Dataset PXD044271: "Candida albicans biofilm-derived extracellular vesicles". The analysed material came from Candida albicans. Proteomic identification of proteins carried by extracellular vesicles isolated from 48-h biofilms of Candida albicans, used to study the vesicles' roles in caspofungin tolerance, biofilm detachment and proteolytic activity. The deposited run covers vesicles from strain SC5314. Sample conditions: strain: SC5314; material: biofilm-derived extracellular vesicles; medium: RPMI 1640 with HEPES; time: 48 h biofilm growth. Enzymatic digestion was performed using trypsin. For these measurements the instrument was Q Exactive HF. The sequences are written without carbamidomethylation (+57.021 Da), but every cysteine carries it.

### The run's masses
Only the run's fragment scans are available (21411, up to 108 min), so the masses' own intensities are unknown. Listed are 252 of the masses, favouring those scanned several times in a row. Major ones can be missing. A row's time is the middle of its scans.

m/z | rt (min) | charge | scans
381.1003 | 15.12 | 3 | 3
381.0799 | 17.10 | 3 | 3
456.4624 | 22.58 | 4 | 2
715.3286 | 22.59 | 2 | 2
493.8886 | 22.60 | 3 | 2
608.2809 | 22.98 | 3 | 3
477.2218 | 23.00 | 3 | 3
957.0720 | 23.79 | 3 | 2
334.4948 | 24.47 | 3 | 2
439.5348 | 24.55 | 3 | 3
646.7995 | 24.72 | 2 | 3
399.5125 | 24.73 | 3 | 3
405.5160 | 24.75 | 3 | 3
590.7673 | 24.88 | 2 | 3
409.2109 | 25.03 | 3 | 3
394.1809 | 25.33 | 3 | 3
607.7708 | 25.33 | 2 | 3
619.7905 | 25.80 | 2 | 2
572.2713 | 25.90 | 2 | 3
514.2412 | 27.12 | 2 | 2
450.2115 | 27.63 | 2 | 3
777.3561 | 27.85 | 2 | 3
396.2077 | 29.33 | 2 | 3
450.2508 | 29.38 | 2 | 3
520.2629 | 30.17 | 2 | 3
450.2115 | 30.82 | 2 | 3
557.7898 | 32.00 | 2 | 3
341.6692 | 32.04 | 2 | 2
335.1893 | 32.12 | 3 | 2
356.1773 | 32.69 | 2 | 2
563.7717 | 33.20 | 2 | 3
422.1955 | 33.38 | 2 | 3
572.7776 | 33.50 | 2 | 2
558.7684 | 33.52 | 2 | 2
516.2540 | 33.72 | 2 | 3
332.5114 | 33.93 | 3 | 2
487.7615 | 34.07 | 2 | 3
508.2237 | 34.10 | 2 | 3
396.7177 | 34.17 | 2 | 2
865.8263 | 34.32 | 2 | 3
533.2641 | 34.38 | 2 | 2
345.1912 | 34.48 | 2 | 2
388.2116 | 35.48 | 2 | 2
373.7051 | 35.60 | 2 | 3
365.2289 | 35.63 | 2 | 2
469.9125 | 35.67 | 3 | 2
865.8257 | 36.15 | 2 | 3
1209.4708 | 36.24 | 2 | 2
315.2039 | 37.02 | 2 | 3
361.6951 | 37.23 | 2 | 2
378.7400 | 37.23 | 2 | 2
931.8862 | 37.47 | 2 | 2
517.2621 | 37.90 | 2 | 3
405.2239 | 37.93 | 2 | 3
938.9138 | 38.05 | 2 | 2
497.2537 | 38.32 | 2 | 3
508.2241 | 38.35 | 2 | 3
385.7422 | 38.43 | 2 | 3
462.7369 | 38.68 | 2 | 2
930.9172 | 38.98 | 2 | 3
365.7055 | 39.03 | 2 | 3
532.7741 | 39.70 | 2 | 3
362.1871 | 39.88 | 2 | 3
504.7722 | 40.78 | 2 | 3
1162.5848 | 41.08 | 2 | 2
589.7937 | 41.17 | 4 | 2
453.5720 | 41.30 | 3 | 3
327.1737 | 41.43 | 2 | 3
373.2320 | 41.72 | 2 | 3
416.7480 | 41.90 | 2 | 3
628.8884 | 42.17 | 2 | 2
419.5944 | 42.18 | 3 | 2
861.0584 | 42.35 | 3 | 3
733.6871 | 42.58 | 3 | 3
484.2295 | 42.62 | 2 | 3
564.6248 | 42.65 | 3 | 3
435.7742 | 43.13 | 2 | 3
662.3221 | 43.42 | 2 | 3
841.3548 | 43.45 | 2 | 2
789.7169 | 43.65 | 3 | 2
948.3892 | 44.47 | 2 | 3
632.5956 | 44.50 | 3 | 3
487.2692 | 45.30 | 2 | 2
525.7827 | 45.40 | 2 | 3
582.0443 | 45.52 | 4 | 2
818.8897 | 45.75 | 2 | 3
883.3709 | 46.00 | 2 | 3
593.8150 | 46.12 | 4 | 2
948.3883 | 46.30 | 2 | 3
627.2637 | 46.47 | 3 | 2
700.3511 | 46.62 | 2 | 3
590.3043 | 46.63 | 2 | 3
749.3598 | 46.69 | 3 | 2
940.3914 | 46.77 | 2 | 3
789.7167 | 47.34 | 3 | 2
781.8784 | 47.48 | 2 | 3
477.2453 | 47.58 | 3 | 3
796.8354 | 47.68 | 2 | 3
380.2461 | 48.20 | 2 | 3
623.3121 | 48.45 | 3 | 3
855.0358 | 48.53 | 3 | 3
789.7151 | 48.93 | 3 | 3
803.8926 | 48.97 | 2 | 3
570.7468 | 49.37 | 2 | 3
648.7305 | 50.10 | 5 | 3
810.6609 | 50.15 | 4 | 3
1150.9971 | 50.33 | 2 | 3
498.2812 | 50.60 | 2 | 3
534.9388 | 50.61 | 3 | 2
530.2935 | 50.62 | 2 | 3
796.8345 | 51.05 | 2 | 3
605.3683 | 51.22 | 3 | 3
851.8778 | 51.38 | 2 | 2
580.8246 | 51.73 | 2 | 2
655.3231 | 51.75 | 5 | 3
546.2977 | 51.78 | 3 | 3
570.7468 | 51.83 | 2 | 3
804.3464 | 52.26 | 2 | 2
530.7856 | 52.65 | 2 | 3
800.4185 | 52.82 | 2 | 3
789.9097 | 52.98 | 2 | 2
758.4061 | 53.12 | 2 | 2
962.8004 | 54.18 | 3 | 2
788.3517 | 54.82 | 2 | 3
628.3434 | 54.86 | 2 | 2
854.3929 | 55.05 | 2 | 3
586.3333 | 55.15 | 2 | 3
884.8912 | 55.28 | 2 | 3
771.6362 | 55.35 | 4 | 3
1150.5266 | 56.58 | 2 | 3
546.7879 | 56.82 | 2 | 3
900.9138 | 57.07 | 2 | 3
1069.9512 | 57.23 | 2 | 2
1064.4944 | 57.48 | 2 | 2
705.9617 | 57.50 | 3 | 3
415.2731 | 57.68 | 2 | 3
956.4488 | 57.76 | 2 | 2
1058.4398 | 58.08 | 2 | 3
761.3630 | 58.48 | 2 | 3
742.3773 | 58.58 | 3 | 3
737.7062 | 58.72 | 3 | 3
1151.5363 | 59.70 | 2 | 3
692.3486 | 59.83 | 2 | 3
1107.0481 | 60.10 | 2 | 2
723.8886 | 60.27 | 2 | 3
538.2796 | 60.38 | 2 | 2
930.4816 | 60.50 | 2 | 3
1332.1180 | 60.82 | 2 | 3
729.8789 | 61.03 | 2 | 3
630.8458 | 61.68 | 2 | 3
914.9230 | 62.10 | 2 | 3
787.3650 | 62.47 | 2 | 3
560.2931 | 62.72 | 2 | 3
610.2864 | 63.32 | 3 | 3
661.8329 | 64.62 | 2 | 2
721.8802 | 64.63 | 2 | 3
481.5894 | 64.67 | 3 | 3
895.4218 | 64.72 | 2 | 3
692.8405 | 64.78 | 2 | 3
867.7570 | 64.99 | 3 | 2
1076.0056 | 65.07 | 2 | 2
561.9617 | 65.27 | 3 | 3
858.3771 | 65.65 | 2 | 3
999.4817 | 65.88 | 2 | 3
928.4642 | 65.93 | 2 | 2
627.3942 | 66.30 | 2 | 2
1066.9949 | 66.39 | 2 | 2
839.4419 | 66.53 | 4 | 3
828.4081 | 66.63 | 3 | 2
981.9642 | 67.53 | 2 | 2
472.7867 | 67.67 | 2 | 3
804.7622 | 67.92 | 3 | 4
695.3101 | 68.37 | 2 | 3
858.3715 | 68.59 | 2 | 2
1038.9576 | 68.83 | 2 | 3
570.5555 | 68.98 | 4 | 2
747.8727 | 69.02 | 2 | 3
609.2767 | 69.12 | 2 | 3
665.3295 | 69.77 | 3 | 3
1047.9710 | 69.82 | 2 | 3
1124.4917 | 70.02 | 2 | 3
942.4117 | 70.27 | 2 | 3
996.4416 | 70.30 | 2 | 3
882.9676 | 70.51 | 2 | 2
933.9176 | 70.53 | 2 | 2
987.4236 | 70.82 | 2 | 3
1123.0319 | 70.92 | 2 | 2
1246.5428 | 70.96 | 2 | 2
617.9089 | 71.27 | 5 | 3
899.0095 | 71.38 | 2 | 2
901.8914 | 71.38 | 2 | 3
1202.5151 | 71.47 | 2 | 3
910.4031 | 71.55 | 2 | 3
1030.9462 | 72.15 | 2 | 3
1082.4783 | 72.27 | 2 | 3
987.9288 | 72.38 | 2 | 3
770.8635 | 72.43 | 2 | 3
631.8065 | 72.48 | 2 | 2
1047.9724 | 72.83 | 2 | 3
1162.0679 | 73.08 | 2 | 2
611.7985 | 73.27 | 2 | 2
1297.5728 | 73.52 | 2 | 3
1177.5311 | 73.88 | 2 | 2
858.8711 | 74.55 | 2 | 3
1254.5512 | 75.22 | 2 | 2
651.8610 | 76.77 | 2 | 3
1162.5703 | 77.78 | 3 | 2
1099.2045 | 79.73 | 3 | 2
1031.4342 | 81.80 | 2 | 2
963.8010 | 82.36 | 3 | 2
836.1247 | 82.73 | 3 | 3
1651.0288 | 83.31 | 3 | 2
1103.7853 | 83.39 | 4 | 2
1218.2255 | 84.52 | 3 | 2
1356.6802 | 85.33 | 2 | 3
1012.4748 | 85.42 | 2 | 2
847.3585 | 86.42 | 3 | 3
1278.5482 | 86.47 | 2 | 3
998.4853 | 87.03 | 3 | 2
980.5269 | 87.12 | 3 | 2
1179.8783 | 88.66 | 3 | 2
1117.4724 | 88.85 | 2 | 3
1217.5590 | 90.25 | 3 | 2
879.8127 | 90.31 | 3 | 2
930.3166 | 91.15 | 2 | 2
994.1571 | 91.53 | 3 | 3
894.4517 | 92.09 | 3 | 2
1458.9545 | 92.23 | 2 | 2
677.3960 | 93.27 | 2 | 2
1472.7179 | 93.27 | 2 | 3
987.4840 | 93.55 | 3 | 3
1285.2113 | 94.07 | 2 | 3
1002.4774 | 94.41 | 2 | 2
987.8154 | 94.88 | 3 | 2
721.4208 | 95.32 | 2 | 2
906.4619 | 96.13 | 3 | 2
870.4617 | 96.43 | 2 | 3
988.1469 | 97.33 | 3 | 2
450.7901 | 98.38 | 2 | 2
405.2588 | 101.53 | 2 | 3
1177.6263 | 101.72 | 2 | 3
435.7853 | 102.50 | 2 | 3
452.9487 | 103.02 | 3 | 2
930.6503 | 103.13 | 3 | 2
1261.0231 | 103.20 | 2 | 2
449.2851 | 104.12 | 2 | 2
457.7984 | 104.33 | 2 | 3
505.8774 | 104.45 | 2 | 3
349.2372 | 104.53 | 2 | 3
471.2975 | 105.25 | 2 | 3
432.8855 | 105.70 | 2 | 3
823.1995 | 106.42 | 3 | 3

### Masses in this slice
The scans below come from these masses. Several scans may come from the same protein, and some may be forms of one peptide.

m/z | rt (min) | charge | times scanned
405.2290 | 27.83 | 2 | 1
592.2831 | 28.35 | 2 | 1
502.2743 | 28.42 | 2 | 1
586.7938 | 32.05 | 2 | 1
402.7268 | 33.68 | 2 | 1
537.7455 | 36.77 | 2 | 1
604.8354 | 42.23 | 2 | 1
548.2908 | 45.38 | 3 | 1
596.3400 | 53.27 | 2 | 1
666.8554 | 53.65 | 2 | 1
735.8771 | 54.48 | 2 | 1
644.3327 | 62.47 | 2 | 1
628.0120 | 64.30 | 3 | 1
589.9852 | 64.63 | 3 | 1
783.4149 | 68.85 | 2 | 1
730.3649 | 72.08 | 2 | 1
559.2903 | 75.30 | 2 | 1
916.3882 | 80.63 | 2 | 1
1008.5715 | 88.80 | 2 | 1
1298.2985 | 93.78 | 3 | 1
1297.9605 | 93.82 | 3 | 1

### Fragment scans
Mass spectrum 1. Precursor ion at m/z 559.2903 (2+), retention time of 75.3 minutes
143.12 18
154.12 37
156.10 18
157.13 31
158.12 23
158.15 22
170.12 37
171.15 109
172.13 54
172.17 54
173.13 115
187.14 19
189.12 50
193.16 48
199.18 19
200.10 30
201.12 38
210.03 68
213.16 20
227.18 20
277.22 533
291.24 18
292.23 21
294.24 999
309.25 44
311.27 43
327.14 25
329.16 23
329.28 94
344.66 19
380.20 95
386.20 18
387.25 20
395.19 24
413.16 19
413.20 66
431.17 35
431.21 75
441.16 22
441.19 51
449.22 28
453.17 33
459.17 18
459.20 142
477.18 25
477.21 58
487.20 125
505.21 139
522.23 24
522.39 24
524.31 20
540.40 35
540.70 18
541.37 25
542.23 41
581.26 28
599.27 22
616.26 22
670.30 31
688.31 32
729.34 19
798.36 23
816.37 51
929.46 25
Peak assignments:
189.12 y2
201.12 b2
431.17 b4
688.31 b7
816.37 b8
929.46 b9
413.16 b4-18
599.27 b6-18
670.30 b7-18
798.36 b8-18
173.13 a2
Peptide matches:
1) SIDDSVAQIIG [80%]
Source protein: Putative NADPH-dependent methylglyoxal reductase GRP2 (GRP2, P83775), if the peptide is right

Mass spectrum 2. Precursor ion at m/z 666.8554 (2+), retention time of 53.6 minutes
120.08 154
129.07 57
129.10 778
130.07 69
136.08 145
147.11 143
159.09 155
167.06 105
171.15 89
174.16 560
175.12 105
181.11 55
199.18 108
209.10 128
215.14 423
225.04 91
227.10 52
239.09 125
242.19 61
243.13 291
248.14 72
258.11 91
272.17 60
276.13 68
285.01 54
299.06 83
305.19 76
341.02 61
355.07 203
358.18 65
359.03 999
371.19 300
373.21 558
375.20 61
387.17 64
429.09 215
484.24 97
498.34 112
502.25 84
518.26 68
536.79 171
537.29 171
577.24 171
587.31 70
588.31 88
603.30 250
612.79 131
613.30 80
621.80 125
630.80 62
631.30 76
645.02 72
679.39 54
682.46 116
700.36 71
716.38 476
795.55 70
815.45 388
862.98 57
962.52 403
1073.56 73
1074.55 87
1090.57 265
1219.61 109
Peak assignments:
147.11 y1
373.21 y3
502.25 y4
603.30 y5
716.38 y6
815.45 y7
962.52 y8
1090.57 y9
1219.61 y10
243.13 b2
371.19 b3
518.26 b4
129.10 y1-18
484.24 y4-18
1073.56 y9-17
536.79 y9-18^2
215.14 a2
227.10 int EP
248.14 int QF-28
258.11 int EQ
276.13 int QF
375.20 int QFV
120.08 immonium F
537.29 y9-18^2 13C
1074.55 y9-17 13C
Peptide matches:
1) IEQFVLTEPEK [99%]
Source protein: Serine--tRNA ligase, cytoplasmic (SES1, Q9HGT6)

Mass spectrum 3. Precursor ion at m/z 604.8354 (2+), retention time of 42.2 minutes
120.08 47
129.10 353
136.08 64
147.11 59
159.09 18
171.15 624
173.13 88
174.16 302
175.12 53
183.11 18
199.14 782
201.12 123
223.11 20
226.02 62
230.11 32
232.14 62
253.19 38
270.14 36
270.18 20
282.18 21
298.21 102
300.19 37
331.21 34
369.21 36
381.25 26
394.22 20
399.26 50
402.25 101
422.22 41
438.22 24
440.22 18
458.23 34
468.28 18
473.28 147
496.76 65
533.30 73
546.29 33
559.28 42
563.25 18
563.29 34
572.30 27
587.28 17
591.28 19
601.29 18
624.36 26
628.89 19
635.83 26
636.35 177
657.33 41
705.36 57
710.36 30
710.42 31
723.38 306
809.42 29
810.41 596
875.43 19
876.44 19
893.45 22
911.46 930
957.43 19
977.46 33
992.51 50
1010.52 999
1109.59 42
Peak assignments:
175.12 y1
232.14 y2
331.21 y3
402.25 y4
473.28 y5
636.35 y6
723.38 y7
810.41 y8
911.46 y9
1010.52 y10
1109.59 y11
199.14 b2
298.21 b3
399.26 b4
893.45 y9-18
992.51 y10-18
496.76 y10-18^2
546.29 y11-18^2
381.25 b4-18
468.28 b5-18
171.15 a2
173.13 int VT-28
183.11 int VT-18
201.12 int VT
282.18 int VVT-18
300.19 int VVT
136.08 immonium Y
Peptide matches:
1) VVVTSSYAAVGR [99%]
Source protein: Putative NADPH-dependent methylglyoxal reductase GRP2 (GRP2, P83775)

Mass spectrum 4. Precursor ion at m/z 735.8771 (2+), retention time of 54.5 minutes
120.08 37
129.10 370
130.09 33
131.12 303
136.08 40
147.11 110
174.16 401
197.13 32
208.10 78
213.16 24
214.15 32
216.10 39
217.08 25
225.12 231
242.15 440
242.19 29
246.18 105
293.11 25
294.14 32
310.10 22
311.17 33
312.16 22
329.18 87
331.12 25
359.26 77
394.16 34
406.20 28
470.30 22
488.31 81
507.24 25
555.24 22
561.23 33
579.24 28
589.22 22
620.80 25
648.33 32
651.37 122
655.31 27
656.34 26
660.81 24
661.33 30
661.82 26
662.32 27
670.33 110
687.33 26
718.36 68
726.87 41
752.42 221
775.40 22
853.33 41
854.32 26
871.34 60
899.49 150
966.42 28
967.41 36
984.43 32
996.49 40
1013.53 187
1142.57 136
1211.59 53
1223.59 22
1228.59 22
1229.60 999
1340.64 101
Peak assignments:
147.11 y1
246.18 y2
359.26 y3
488.31 y4
651.37 y5
752.42 y6
899.49 y7
1013.53 y8
1142.57 y9
1229.60 y10
242.15 b2
329.18 b3
129.10 y1-18
130.09 y1-17
470.30 y4-18
1211.59 y10-18
1340.64 y11-17
670.33 y11-18^2
225.12 b2-17
311.17 b3-18
312.16 b3-17
555.24 b5-17
966.42 b8-17
214.15 a2
726.87 parent-18^2
213.16 int IV
216.10 int QS
217.08 int SE
293.11 int YE
331.12 int SEN
394.16 int TYE
406.20 int YEI
507.24 int TYEI
120.08 immonium F
136.08 immonium Y
Peptide matches:
1) LQSENFTYEIVK [99%]
Source protein: Putative NADPH-dependent methylglyoxal reductase GRP2 (GRP2, P83775)

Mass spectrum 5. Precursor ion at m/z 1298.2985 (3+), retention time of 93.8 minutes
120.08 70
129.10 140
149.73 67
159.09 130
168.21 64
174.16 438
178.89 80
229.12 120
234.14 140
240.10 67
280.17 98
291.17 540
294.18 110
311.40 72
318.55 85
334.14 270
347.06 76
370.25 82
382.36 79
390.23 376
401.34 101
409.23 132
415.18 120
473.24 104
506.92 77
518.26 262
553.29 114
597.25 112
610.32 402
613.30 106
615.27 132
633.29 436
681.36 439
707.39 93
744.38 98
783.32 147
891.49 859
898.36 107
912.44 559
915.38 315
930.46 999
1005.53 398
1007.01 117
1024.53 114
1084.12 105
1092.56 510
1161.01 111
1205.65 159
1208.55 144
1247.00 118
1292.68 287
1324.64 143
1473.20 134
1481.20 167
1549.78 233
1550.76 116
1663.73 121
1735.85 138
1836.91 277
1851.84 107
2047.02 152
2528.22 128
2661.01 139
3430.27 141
Peak assignments:
234.14 y2
291.17 y3
390.23 y4
553.29 y5
610.32 y6
681.36 y7
891.49 y9
1005.53 y10
1092.56 y11
1205.65 y12
1292.68 y13
1549.78 y15
1735.85 y16
1836.91 y17
1481.20 y27^2
334.14 b3
518.26 b5
633.29 b6
930.46 b9
129.10 y1-18
912.44 b9-18
229.12 int DL
415.18 int DLAD
120.08 immonium F
159.09 immonium W
Peptide matches:
1) FADLADPSIPATEESWNPITWEQSLSNPLAGYVGSK isolated at M+2 [98%]
Source protein: Putative NADPH-dependent methylglyoxal reductase GRP2 (GRP2, P83775)

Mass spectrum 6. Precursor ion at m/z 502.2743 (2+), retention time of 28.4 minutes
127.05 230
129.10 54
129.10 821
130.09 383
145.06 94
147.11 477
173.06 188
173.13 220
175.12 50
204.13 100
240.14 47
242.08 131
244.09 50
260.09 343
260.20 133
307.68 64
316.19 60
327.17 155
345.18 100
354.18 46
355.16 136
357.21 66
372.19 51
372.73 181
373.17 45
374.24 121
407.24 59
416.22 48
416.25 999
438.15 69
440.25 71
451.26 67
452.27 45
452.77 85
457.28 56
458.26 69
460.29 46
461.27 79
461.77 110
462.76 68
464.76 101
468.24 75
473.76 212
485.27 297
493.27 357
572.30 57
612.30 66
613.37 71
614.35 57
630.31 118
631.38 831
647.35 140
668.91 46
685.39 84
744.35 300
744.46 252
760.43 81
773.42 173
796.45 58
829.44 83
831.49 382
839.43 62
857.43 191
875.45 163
Peak assignments:
147.11 y1
260.20 y2
374.24 y3
631.38 y5
316.19 y5^2
744.46 y6
372.73 y6^2
831.49 y7
416.25 y7^2
473.76 y8^2
173.06 b2
260.09 b3
373.17 b4
630.31 b6
744.35 b7
857.43 b8
129.10 y1-18
130.09 y1-17
357.21 y3-17
485.27 y4-18
613.37 y5-18
614.35 y5-17
307.68 y5-17^2
407.24 y7-18^2
464.76 y8-18^2
242.08 b3-18
355.16 b4-18
612.30 b6-18
839.43 b8-18
145.06 a2
345.18 a4
829.44 a8
493.27 parent-18^2
244.09 int EN
354.18 int KEN-18
372.19 int KEN
458.26 int SLKE
Peptide matches:
1) GDSLKENLK [99%]
Source protein: Putative NADPH-dependent methylglyoxal reductase GRP2 (GRP2, P83775)

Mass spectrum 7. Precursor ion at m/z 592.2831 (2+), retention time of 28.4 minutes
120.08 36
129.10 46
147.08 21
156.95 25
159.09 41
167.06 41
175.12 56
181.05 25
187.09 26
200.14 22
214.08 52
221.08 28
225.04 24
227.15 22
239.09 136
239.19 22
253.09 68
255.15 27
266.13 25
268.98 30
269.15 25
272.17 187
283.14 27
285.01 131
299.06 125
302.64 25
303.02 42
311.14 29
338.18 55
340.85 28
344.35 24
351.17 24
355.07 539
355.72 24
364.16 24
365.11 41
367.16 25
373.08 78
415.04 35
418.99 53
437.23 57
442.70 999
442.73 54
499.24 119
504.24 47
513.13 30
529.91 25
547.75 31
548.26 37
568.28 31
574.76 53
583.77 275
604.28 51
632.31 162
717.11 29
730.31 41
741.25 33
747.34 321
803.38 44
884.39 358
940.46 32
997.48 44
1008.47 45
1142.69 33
Peak assignments:
175.12 y1
632.31 y6
747.34 y7
884.39 y8
442.70 y8^2
997.48 y9
499.24 y9^2
437.23 b3
730.31 y7-17
272.17 a2
583.77 parent-17^2
253.09 int HD
159.09 immonium W
Peptide matches:
1) WIHDNAASNR [90%]
Source protein: Mannosyl-oligosaccharide glucosidase (CAALFM_C303410CA, Q5AED0)

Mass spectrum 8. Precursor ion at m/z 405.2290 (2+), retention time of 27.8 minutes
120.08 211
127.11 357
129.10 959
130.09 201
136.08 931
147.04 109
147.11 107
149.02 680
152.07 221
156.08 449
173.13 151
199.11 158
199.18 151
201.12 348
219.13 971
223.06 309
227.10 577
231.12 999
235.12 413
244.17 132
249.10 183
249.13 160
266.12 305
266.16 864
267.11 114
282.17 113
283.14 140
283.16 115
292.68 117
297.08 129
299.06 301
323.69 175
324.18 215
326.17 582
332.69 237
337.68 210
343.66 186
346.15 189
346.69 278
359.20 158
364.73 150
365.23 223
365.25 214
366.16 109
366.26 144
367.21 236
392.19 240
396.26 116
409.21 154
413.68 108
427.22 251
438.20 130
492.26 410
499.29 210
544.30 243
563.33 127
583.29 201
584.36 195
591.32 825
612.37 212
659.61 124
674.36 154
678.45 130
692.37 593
Peak assignments:
219.13 y2
544.30 y5
266.16 b2
492.26 b4
591.32 b5
692.37 b6
346.69 b6^2
201.12 y2-18
249.13 b2-17
674.36 b6-18
337.68 b6-18^2
563.33 a5
326.17 int PEV
427.22 int PEVT
Peptide matches:
1) KHPEVTV [80%]
Source protein: Putative NADPH-dependent methylglyoxal reductase GRP2 (GRP2, P83775), if the peptide is right

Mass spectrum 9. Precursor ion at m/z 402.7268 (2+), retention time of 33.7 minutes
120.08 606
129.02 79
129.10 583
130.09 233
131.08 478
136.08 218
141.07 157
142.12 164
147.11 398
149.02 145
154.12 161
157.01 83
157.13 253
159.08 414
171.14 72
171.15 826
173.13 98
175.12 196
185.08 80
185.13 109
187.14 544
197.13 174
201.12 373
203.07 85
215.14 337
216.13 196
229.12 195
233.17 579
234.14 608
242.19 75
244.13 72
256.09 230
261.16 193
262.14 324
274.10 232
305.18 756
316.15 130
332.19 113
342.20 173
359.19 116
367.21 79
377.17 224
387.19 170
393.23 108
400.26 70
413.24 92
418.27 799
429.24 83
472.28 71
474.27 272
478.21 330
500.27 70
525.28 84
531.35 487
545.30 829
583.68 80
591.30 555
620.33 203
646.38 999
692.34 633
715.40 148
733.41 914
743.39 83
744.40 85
Peak assignments:
147.11 y1
234.14 y2
305.18 y3
418.27 y4
531.35 y5
646.38 y6
733.41 y7
367.21 y7^2
159.08 b2
274.10 b3
387.19 b4
500.27 b5
129.10 y1-18
130.09 y1-17
216.13 y2-18
400.26 y4-18
201.12 y4-17^2
715.40 y7-18
141.07 b2-18
256.09 b3-18
131.08 a2
359.19 a4
472.28 a5
157.13 int LA-28
185.13 int LA
203.07 int SD
229.12 int DI
316.15 int SDI
342.20 int DIL
413.24 int DILA
429.24 int SDIL
Peptide matches:
1) ASDILASK [99%]
Source protein: Band 7 domain-containing protein (SLP3, A0A1D8PTU3)

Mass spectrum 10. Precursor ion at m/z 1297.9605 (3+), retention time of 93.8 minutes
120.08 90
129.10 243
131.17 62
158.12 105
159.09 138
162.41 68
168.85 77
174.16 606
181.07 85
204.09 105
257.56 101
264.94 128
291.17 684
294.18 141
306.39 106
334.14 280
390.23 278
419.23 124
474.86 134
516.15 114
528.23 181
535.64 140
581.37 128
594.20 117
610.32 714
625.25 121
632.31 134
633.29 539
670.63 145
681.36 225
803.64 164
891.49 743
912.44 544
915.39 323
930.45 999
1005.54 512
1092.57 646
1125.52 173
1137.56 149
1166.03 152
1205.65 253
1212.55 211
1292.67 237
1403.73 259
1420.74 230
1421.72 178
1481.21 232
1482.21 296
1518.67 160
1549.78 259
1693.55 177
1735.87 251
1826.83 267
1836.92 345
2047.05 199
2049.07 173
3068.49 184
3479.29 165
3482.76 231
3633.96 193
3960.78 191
Peak assignments:
291.17 y3
390.23 y4
610.32 y6
681.36 y7
891.49 y9
1005.54 y10
1092.57 y11
1205.65 y12
1292.67 y13
1420.74 y14
1549.78 y15
1735.87 y16
1836.92 y17
2047.05 y19
1481.21 y27^2
334.14 b3
633.29 b6
930.45 b9
129.10 y1-18
912.44 b9-18
1826.83 b17-18
528.23 int PATEE
120.08 immonium F
159.09 immonium W
Peptide matches:
1) FADLADPSIPATEESWNPITWEQSLSNPLAGYVGSK isolated at M+1 [85%]
2) FADLADPSIPATEESWN(+0.98)PITWEQSLSNPLAGYVGSK [5%]
Source protein: Putative NADPH-dependent methylglyoxal reductase GRP2 (GRP2, P83775)

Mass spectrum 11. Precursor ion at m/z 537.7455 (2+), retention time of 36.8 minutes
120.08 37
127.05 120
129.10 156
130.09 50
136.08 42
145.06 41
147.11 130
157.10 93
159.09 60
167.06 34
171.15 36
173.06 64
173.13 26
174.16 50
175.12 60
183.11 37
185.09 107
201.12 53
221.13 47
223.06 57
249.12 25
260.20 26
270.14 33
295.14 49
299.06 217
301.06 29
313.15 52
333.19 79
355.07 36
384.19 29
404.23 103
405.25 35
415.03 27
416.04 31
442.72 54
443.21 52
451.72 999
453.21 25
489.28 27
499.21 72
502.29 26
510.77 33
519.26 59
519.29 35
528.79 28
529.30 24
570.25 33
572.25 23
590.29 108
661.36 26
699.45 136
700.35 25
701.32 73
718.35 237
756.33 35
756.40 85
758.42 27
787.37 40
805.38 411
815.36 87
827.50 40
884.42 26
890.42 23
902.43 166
Peak assignments:
147.11 y1
333.19 y2
404.23 y3
519.26 y4
590.29 y5
718.35 y6
805.38 y7
902.43 y8
451.72 y8^2
173.06 b2
129.10 y1-18
130.09 y1-17
700.35 y6-18
701.32 y6-17
787.37 y7-18
884.42 y8-18
442.72 y8-18^2
443.21 y8-17^2
145.06 a2
157.10 int PS-28
185.09 int PS
295.14 int PSQ-18
313.15 int PSQ
384.19 int PSQA
499.21 int PSQAD
570.25 int PSQADA
159.09 immonium W
Peptide matches:
1) GDPSQADAWK [99%]
Source protein: Putative NADPH-dependent methylglyoxal reductase GRP2 (GRP2, P83775)

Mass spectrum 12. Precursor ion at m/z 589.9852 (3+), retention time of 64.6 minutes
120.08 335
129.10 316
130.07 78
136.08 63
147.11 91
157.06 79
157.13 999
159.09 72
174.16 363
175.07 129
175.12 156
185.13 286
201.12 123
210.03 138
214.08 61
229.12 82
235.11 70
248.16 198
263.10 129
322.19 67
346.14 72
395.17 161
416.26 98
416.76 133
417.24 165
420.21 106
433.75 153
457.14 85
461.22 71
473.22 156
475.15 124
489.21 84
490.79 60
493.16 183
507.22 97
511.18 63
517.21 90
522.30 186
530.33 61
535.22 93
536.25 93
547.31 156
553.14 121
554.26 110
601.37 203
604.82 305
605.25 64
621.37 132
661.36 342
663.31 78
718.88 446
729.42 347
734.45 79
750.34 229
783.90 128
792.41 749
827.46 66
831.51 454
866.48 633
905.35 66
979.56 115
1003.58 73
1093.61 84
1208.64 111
Peak assignments:
175.12 y1
417.24 y3
530.33 y4
601.37 y5
729.42 y6
866.48 y7
433.75 y7^2
979.56 y8
1093.61 y9
547.31 y9^2
1208.64 y10
604.82 y10^2
661.36 y11^2
718.88 y12^2
792.41 y13^2
185.13 b2
783.90 y13-17^2
157.13 a2
201.12 int DI-28
229.12 int DI
235.11 int FD-28
263.10 int FD
120.08 immonium F
Peptide matches:
1) AIFDIDNIHQAIIER [99%]
Source protein: Band 7 domain-containing protein (SLP3, A0A1D8PTU3)

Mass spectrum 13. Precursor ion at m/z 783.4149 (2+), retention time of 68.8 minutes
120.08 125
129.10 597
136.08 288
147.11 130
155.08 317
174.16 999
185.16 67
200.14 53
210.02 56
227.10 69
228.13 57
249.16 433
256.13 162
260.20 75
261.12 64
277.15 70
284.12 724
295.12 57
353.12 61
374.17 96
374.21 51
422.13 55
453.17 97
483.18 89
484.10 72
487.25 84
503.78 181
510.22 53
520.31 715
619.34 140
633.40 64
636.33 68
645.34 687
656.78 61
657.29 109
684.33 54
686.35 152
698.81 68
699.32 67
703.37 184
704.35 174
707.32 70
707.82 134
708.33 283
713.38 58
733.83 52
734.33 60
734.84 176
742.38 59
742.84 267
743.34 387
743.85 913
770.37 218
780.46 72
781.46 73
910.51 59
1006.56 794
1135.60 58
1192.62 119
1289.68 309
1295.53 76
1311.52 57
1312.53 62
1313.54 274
Peak assignments:
147.11 y1
260.20 y2
520.31 y4
633.40 y5
780.46 y6
1006.56 y8
503.78 y8^2
1135.60 y9
1192.62 y10
1289.68 y11
645.34 y11^2
277.15 b2
374.21 b3
129.10 y1-18
636.33 y11-18^2
249.16 a2
284.12 int PGE
374.17 int PEF
487.25 int PEFI
510.22 int PGEPE
657.29 int PGEPEF
120.08 immonium F
136.08 immonium Y
Peptide matches:
1) YIPGEPEFIPYIK [99%]
Source protein: Serine--tRNA ligase, cytoplasmic (SES1, Q9HGT6)

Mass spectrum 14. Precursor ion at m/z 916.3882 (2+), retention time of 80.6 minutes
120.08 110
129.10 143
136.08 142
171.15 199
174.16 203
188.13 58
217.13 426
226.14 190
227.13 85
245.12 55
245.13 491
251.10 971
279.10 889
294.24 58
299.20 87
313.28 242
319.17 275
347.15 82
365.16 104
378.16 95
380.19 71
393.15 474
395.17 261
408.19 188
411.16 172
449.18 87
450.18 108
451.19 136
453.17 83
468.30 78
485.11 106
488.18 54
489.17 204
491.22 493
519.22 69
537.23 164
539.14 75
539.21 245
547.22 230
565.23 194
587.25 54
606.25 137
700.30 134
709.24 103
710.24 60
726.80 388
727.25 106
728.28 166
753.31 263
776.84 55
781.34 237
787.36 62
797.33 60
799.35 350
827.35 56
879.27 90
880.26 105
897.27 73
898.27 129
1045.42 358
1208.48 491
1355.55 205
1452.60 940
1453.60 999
Peak assignments:
319.17 y3
491.22 y5
606.25 y6
753.31 y7
1045.42 y9
1208.48 y10
1355.55 y11
1452.60 y12
726.80 y12^2
279.10 b2
378.16 b3
450.18 y8-17^2
251.10 a2
217.13 int PF-28
245.13 int PF
408.19 int PFY
537.23 int PFYE
700.30 int PFYEY
120.08 immonium F
136.08 immonium Y
1453.60 y12 13C
Peptide matches:
1) DYVPFYEYFDGDSGR isolated at M+2 [99%]
Source protein: Mannosyl-oligosaccharide glucosidase (CAALFM_C303410CA, Q5AED0)

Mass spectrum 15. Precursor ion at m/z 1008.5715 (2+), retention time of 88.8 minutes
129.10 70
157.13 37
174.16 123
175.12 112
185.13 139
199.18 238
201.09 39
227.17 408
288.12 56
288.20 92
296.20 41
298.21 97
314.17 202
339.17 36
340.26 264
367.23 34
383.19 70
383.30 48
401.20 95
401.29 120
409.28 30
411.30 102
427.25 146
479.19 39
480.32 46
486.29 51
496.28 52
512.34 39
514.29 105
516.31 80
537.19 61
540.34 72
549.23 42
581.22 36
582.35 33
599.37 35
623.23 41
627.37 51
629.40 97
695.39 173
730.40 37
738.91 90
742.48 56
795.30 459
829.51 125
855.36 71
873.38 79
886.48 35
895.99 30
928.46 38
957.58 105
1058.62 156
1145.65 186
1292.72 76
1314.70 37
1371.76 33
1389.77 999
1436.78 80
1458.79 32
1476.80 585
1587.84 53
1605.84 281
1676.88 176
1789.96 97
Peak assignments:
175.12 y1
288.20 y2
401.29 y3
516.31 y4
629.40 y5
742.48 y6
829.51 y7
957.58 y8
1058.62 y9
1145.65 y10
1292.72 y11
1389.77 y12
695.39 y12^2
1476.80 y13
738.91 y13^2
1605.84 y14
1676.88 y15
1789.96 y16
227.17 b2
340.26 b3
411.30 b4
540.34 b5
627.37 b6
1371.76 y12-18
1458.79 y13-18
730.40 y13-17^2
1587.84 y14-18
886.48 y16-18^2
199.18 a2
383.30 a4
512.34 a5
599.37 a6
157.13 int LA-28
185.13 int LA
201.09 int AE
288.12 int AES
298.21 int ILA
314.17 int LAE
401.20 int LAES
427.25 int ILAE
Peptide matches:
1) LILAESPFSTQSILDLIR [99%]
Source protein: Putative NADPH-dependent methylglyoxal reductase GRP2 (GRP2, P83775)

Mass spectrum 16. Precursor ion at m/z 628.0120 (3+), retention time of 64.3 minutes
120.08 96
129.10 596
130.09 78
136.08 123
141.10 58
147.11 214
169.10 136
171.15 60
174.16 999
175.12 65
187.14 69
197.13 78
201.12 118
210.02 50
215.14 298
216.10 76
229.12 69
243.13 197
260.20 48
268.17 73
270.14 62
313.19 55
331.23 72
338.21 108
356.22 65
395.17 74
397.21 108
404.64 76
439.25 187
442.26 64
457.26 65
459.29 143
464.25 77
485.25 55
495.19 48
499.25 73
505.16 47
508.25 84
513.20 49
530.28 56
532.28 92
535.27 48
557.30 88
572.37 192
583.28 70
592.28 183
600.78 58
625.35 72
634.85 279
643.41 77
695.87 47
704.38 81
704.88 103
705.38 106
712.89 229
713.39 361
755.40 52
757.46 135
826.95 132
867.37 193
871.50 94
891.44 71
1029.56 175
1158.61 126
Peak assignments:
147.11 y1
260.20 y2
331.23 y3
459.29 y4
572.37 y5
643.41 y6
757.46 y7
871.50 y8
1029.56 y10
1158.61 y11
713.39 y14^2
243.13 b2
356.22 b3
457.26 b4
625.35 b6
129.10 y1-18
130.09 y1-17
442.26 y4-17
704.38 y14-18^2
704.88 y14-17^2
755.40 y15-17^2
338.21 b3-18
439.25 b4-18
215.14 a2
268.17 int PAV
270.14 int TPA
313.19 int ALQ
397.21 int PAVE
705.38 y14-17^2 13C
Peptide matches:
1) ELLTPAVEGTNNALQAIK [99%]
Source protein: Putative NADPH-dependent methylglyoxal reductase GRP2 (GRP2, P83775)

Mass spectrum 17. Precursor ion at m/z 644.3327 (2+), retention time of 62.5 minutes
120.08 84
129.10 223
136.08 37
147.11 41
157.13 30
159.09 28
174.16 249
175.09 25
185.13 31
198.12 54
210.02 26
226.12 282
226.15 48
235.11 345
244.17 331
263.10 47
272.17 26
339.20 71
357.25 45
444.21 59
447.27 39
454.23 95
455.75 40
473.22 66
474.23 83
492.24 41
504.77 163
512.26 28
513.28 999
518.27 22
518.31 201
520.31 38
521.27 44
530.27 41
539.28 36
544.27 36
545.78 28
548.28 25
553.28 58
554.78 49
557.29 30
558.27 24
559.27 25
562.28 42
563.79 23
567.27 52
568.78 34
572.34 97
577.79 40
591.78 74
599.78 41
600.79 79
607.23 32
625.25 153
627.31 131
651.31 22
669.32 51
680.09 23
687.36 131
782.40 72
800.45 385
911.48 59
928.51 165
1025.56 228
Peak assignments:
147.11 y1
244.17 y2
357.25 y3
572.34 y5
687.36 y6
800.45 y7
928.51 y8
1025.56 y9
513.28 y9^2
263.10 b2
129.10 y1-18
226.15 y2-18
911.48 y8-17
455.75 y8-18^2
504.77 y9-17^2
235.11 a2
198.12 int PQ-28
226.12 int PQ
339.20 int PQL
444.21 int QLDS
454.23 int PQLD
669.32 int PQLDSQ
120.08 immonium F
Peptide matches:
1) DFPQLDSQLPK [99%]
Source protein: Putative NADPH-dependent methylglyoxal reductase GRP2 (GRP2, P83775)

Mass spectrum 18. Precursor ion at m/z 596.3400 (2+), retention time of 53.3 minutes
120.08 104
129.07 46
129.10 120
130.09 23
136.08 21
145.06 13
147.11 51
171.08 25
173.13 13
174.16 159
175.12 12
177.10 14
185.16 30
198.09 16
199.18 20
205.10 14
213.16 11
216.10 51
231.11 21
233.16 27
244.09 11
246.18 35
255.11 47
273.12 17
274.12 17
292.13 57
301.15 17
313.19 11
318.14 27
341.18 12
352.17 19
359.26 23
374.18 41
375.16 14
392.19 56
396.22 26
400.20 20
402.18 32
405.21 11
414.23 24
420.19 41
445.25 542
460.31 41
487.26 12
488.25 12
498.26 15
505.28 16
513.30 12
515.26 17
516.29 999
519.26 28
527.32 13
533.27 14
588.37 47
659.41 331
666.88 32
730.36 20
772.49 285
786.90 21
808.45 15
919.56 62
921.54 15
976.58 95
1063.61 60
Peak assignments:
147.11 y1
246.18 y2
359.26 y3
460.31 y4
588.37 y5
659.41 y6
772.49 y7
919.56 y8
976.58 y9
1063.61 y10
129.07 b2
216.10 b3
273.12 b4
420.19 b5
533.27 b6
129.10 y1-18
130.09 y1-17
198.09 b3-18
255.11 b4-18
402.18 b5-18
515.26 b6-18
392.19 a5
505.28 a6
274.12 int SGF-18
292.13 int SGF
301.15 int AQT
313.19 int IAQ
405.21 int SGFI
414.23 int IAQT
120.08 immonium F
Peptide matches:
1) GASGFIAQTLVK [99%]
Source protein: Putative NADPH-dependent methylglyoxal reductase GRP2 (GRP2, P83775)

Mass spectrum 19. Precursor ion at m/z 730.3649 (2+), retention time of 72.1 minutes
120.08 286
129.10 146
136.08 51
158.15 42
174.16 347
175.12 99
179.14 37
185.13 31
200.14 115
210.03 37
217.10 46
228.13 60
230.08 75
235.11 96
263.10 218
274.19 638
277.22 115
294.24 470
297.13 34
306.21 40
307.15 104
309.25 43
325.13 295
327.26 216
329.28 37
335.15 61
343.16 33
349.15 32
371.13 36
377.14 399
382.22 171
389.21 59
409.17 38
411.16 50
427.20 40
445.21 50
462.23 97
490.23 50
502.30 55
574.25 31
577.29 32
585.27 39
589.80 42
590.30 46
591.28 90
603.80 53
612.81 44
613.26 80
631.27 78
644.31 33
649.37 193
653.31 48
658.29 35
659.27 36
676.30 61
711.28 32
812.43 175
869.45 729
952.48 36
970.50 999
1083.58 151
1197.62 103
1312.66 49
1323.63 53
Peak assignments:
175.12 y1
274.19 y2
389.21 y3
502.30 y4
649.37 y5
812.43 y6
869.45 y7
970.50 y8
1083.58 y9
1197.62 y10
1312.66 y11
263.10 b2
377.14 b3
490.23 b4
591.28 b5
952.48 y8-18
574.25 b5-17
631.27 b6-17
235.11 a2
349.15 a3
462.23 a4
200.14 int NL-28
228.13 int NL
230.08 int DN
343.16 int DNL
120.08 immonium F
136.08 immonium Y
Peptide matches:
1) FDNLTGYFIDVR [99%]
Source protein: Putative NADPH-dependent methylglyoxal reductase GRP2 (GRP2, P83775)

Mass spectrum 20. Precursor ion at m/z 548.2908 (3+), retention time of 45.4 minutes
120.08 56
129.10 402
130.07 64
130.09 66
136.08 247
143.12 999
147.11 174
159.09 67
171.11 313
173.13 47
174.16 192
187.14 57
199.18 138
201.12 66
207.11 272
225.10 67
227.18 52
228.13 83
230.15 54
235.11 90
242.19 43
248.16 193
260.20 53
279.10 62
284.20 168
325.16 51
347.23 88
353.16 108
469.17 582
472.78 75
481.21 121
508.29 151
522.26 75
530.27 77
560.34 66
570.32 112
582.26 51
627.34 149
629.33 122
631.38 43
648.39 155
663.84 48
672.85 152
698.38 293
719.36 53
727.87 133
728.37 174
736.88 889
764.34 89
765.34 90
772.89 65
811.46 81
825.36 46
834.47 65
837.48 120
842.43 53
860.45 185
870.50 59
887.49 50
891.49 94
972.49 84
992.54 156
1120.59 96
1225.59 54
Peak assignments:
147.11 y1
248.16 y2
347.23 y3
648.39 y6
834.47 y7
891.49 y8
992.54 y9
1120.59 y10
629.33 y11^2
672.85 y12^2
736.88 y14^2
171.11 b2
228.13 b3
129.10 y1-18
130.09 y1-17
230.15 y2-18
663.84 y12-18^2
727.87 y14-18^2
143.12 a2
173.13 int SL-28
201.12 int SL
225.10 int SH
353.16 int SHQ
159.09 immonium W
728.37 y14-18^2 13C
Peptide matches:
1) GLGASHQTGWTSLVTK [99%]
Source protein: Mannosyl-oligosaccharide glucosidase (CAALFM_C303410CA, Q5AED0)

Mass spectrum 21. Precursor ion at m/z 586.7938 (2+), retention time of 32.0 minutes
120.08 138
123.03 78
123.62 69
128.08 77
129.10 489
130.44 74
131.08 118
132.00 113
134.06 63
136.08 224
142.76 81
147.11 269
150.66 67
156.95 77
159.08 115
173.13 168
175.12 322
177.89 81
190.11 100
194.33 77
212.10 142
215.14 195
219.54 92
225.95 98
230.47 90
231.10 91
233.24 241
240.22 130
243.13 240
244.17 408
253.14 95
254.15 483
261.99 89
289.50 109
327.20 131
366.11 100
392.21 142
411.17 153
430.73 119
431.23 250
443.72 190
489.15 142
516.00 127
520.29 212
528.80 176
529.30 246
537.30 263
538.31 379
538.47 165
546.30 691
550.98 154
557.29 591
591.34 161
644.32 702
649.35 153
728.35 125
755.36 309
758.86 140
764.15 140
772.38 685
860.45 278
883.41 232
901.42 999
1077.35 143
Peak assignments:
147.11 y1
244.17 y2
557.29 y5
644.32 y6
772.38 y7
901.42 y8
159.08 b2
129.10 y1-18
327.20 y3-18
755.36 y7-17
883.41 y8-18
254.15 b3-18
131.08 a2
Peptide matches:
1) ASIEQSPDTPK [98%]
Source protein: Diphosphomevalonate decarboxylase (MVD, A0A1D8PC43)

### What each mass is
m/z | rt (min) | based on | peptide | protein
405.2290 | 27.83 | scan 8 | KHPEVTV (uncertain) | GRP2, if the peptide is right
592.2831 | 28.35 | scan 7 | WIHDNAASNR | Mannosyl-oligosaccharide glucosidase (Q5AED0)
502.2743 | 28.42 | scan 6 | GDSLKENLK | GRP2
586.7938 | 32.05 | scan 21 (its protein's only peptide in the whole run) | ASIEQSPDTPK | MVD (rests on one peptide)
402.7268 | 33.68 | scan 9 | ASDILASK | SLP3
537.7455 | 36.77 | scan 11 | GDPSQADAWK | GRP2
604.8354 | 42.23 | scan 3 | VVVTSSYAAVGR | GRP2
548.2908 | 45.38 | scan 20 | GLGASHQTGWTSLVTK | Mannosyl-oligosaccharide glucosidase (Q5AED0)
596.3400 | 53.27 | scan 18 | GASGFIAQTLVK | GRP2
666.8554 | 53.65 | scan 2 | IEQFVLTEPEK | SES1
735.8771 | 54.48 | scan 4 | LQSENFTYEIVK | GRP2
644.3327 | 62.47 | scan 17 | DFPQLDSQLPK | GRP2
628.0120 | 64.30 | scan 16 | ELLTPAVEGTNNALQAIK | GRP2
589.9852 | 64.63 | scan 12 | AIFDIDNIHQAIIER | SLP3
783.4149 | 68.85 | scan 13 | YIPGEPEFIPYIK | SES1
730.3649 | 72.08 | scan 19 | FDNLTGYFIDVR | GRP2
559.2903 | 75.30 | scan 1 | SIDDSVAQIIG (uncertain) | GRP2, if the peptide is right
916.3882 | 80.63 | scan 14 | DYVPFYEYFDGDSGR isolated at M+2 | Mannosyl-oligosaccharide glucosidase (Q5AED0)
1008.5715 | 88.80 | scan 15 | LILAESPFSTQSILDLIR | GRP2
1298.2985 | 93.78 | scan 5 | FADLADPSIPATEESWNPITWEQSLSNPLAGYVGSK isolated at M+2 | GRP2
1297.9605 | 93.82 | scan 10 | FADLADPSIPATEESWNPITWEQSLSNPLAGYVGSK isolated at M+1 | GRP2

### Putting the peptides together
- Scans 2 and 13: 2 peptides of Serine--tRNA ligase, cytoplasmic (SES1, Q9HGT6). These scans cover residues 301-311 and 434-446 of its 462 residues.
- Scans 3, 4, 5, 6, 10, 11, 15, 16, 17, 18 and 19: 10 peptides of Putative NADPH-dependent methylglyoxal reductase GRP2 (GRP2, P83775). These scans cover residues 11-22, 41-49, 53-64, 102-119, 128-175, 236-247, 267-284 and 286-306 of its 341 residues. Scans 1 and 8 may belong here too.
- Scans 7, 14 and 20: 3 peptides of Mannosyl-oligosaccharide glucosidase (CAALFM_C303410CA, Q5AED0). These scans cover residues 860-900 of its 1047 residues.
- Scans 9 and 12: 2 peptides of Band 7 domain-containing protein (SLP3, A0A1D8PTU3). These scans cover residues 152-166 and 257-264 of its 350 residues.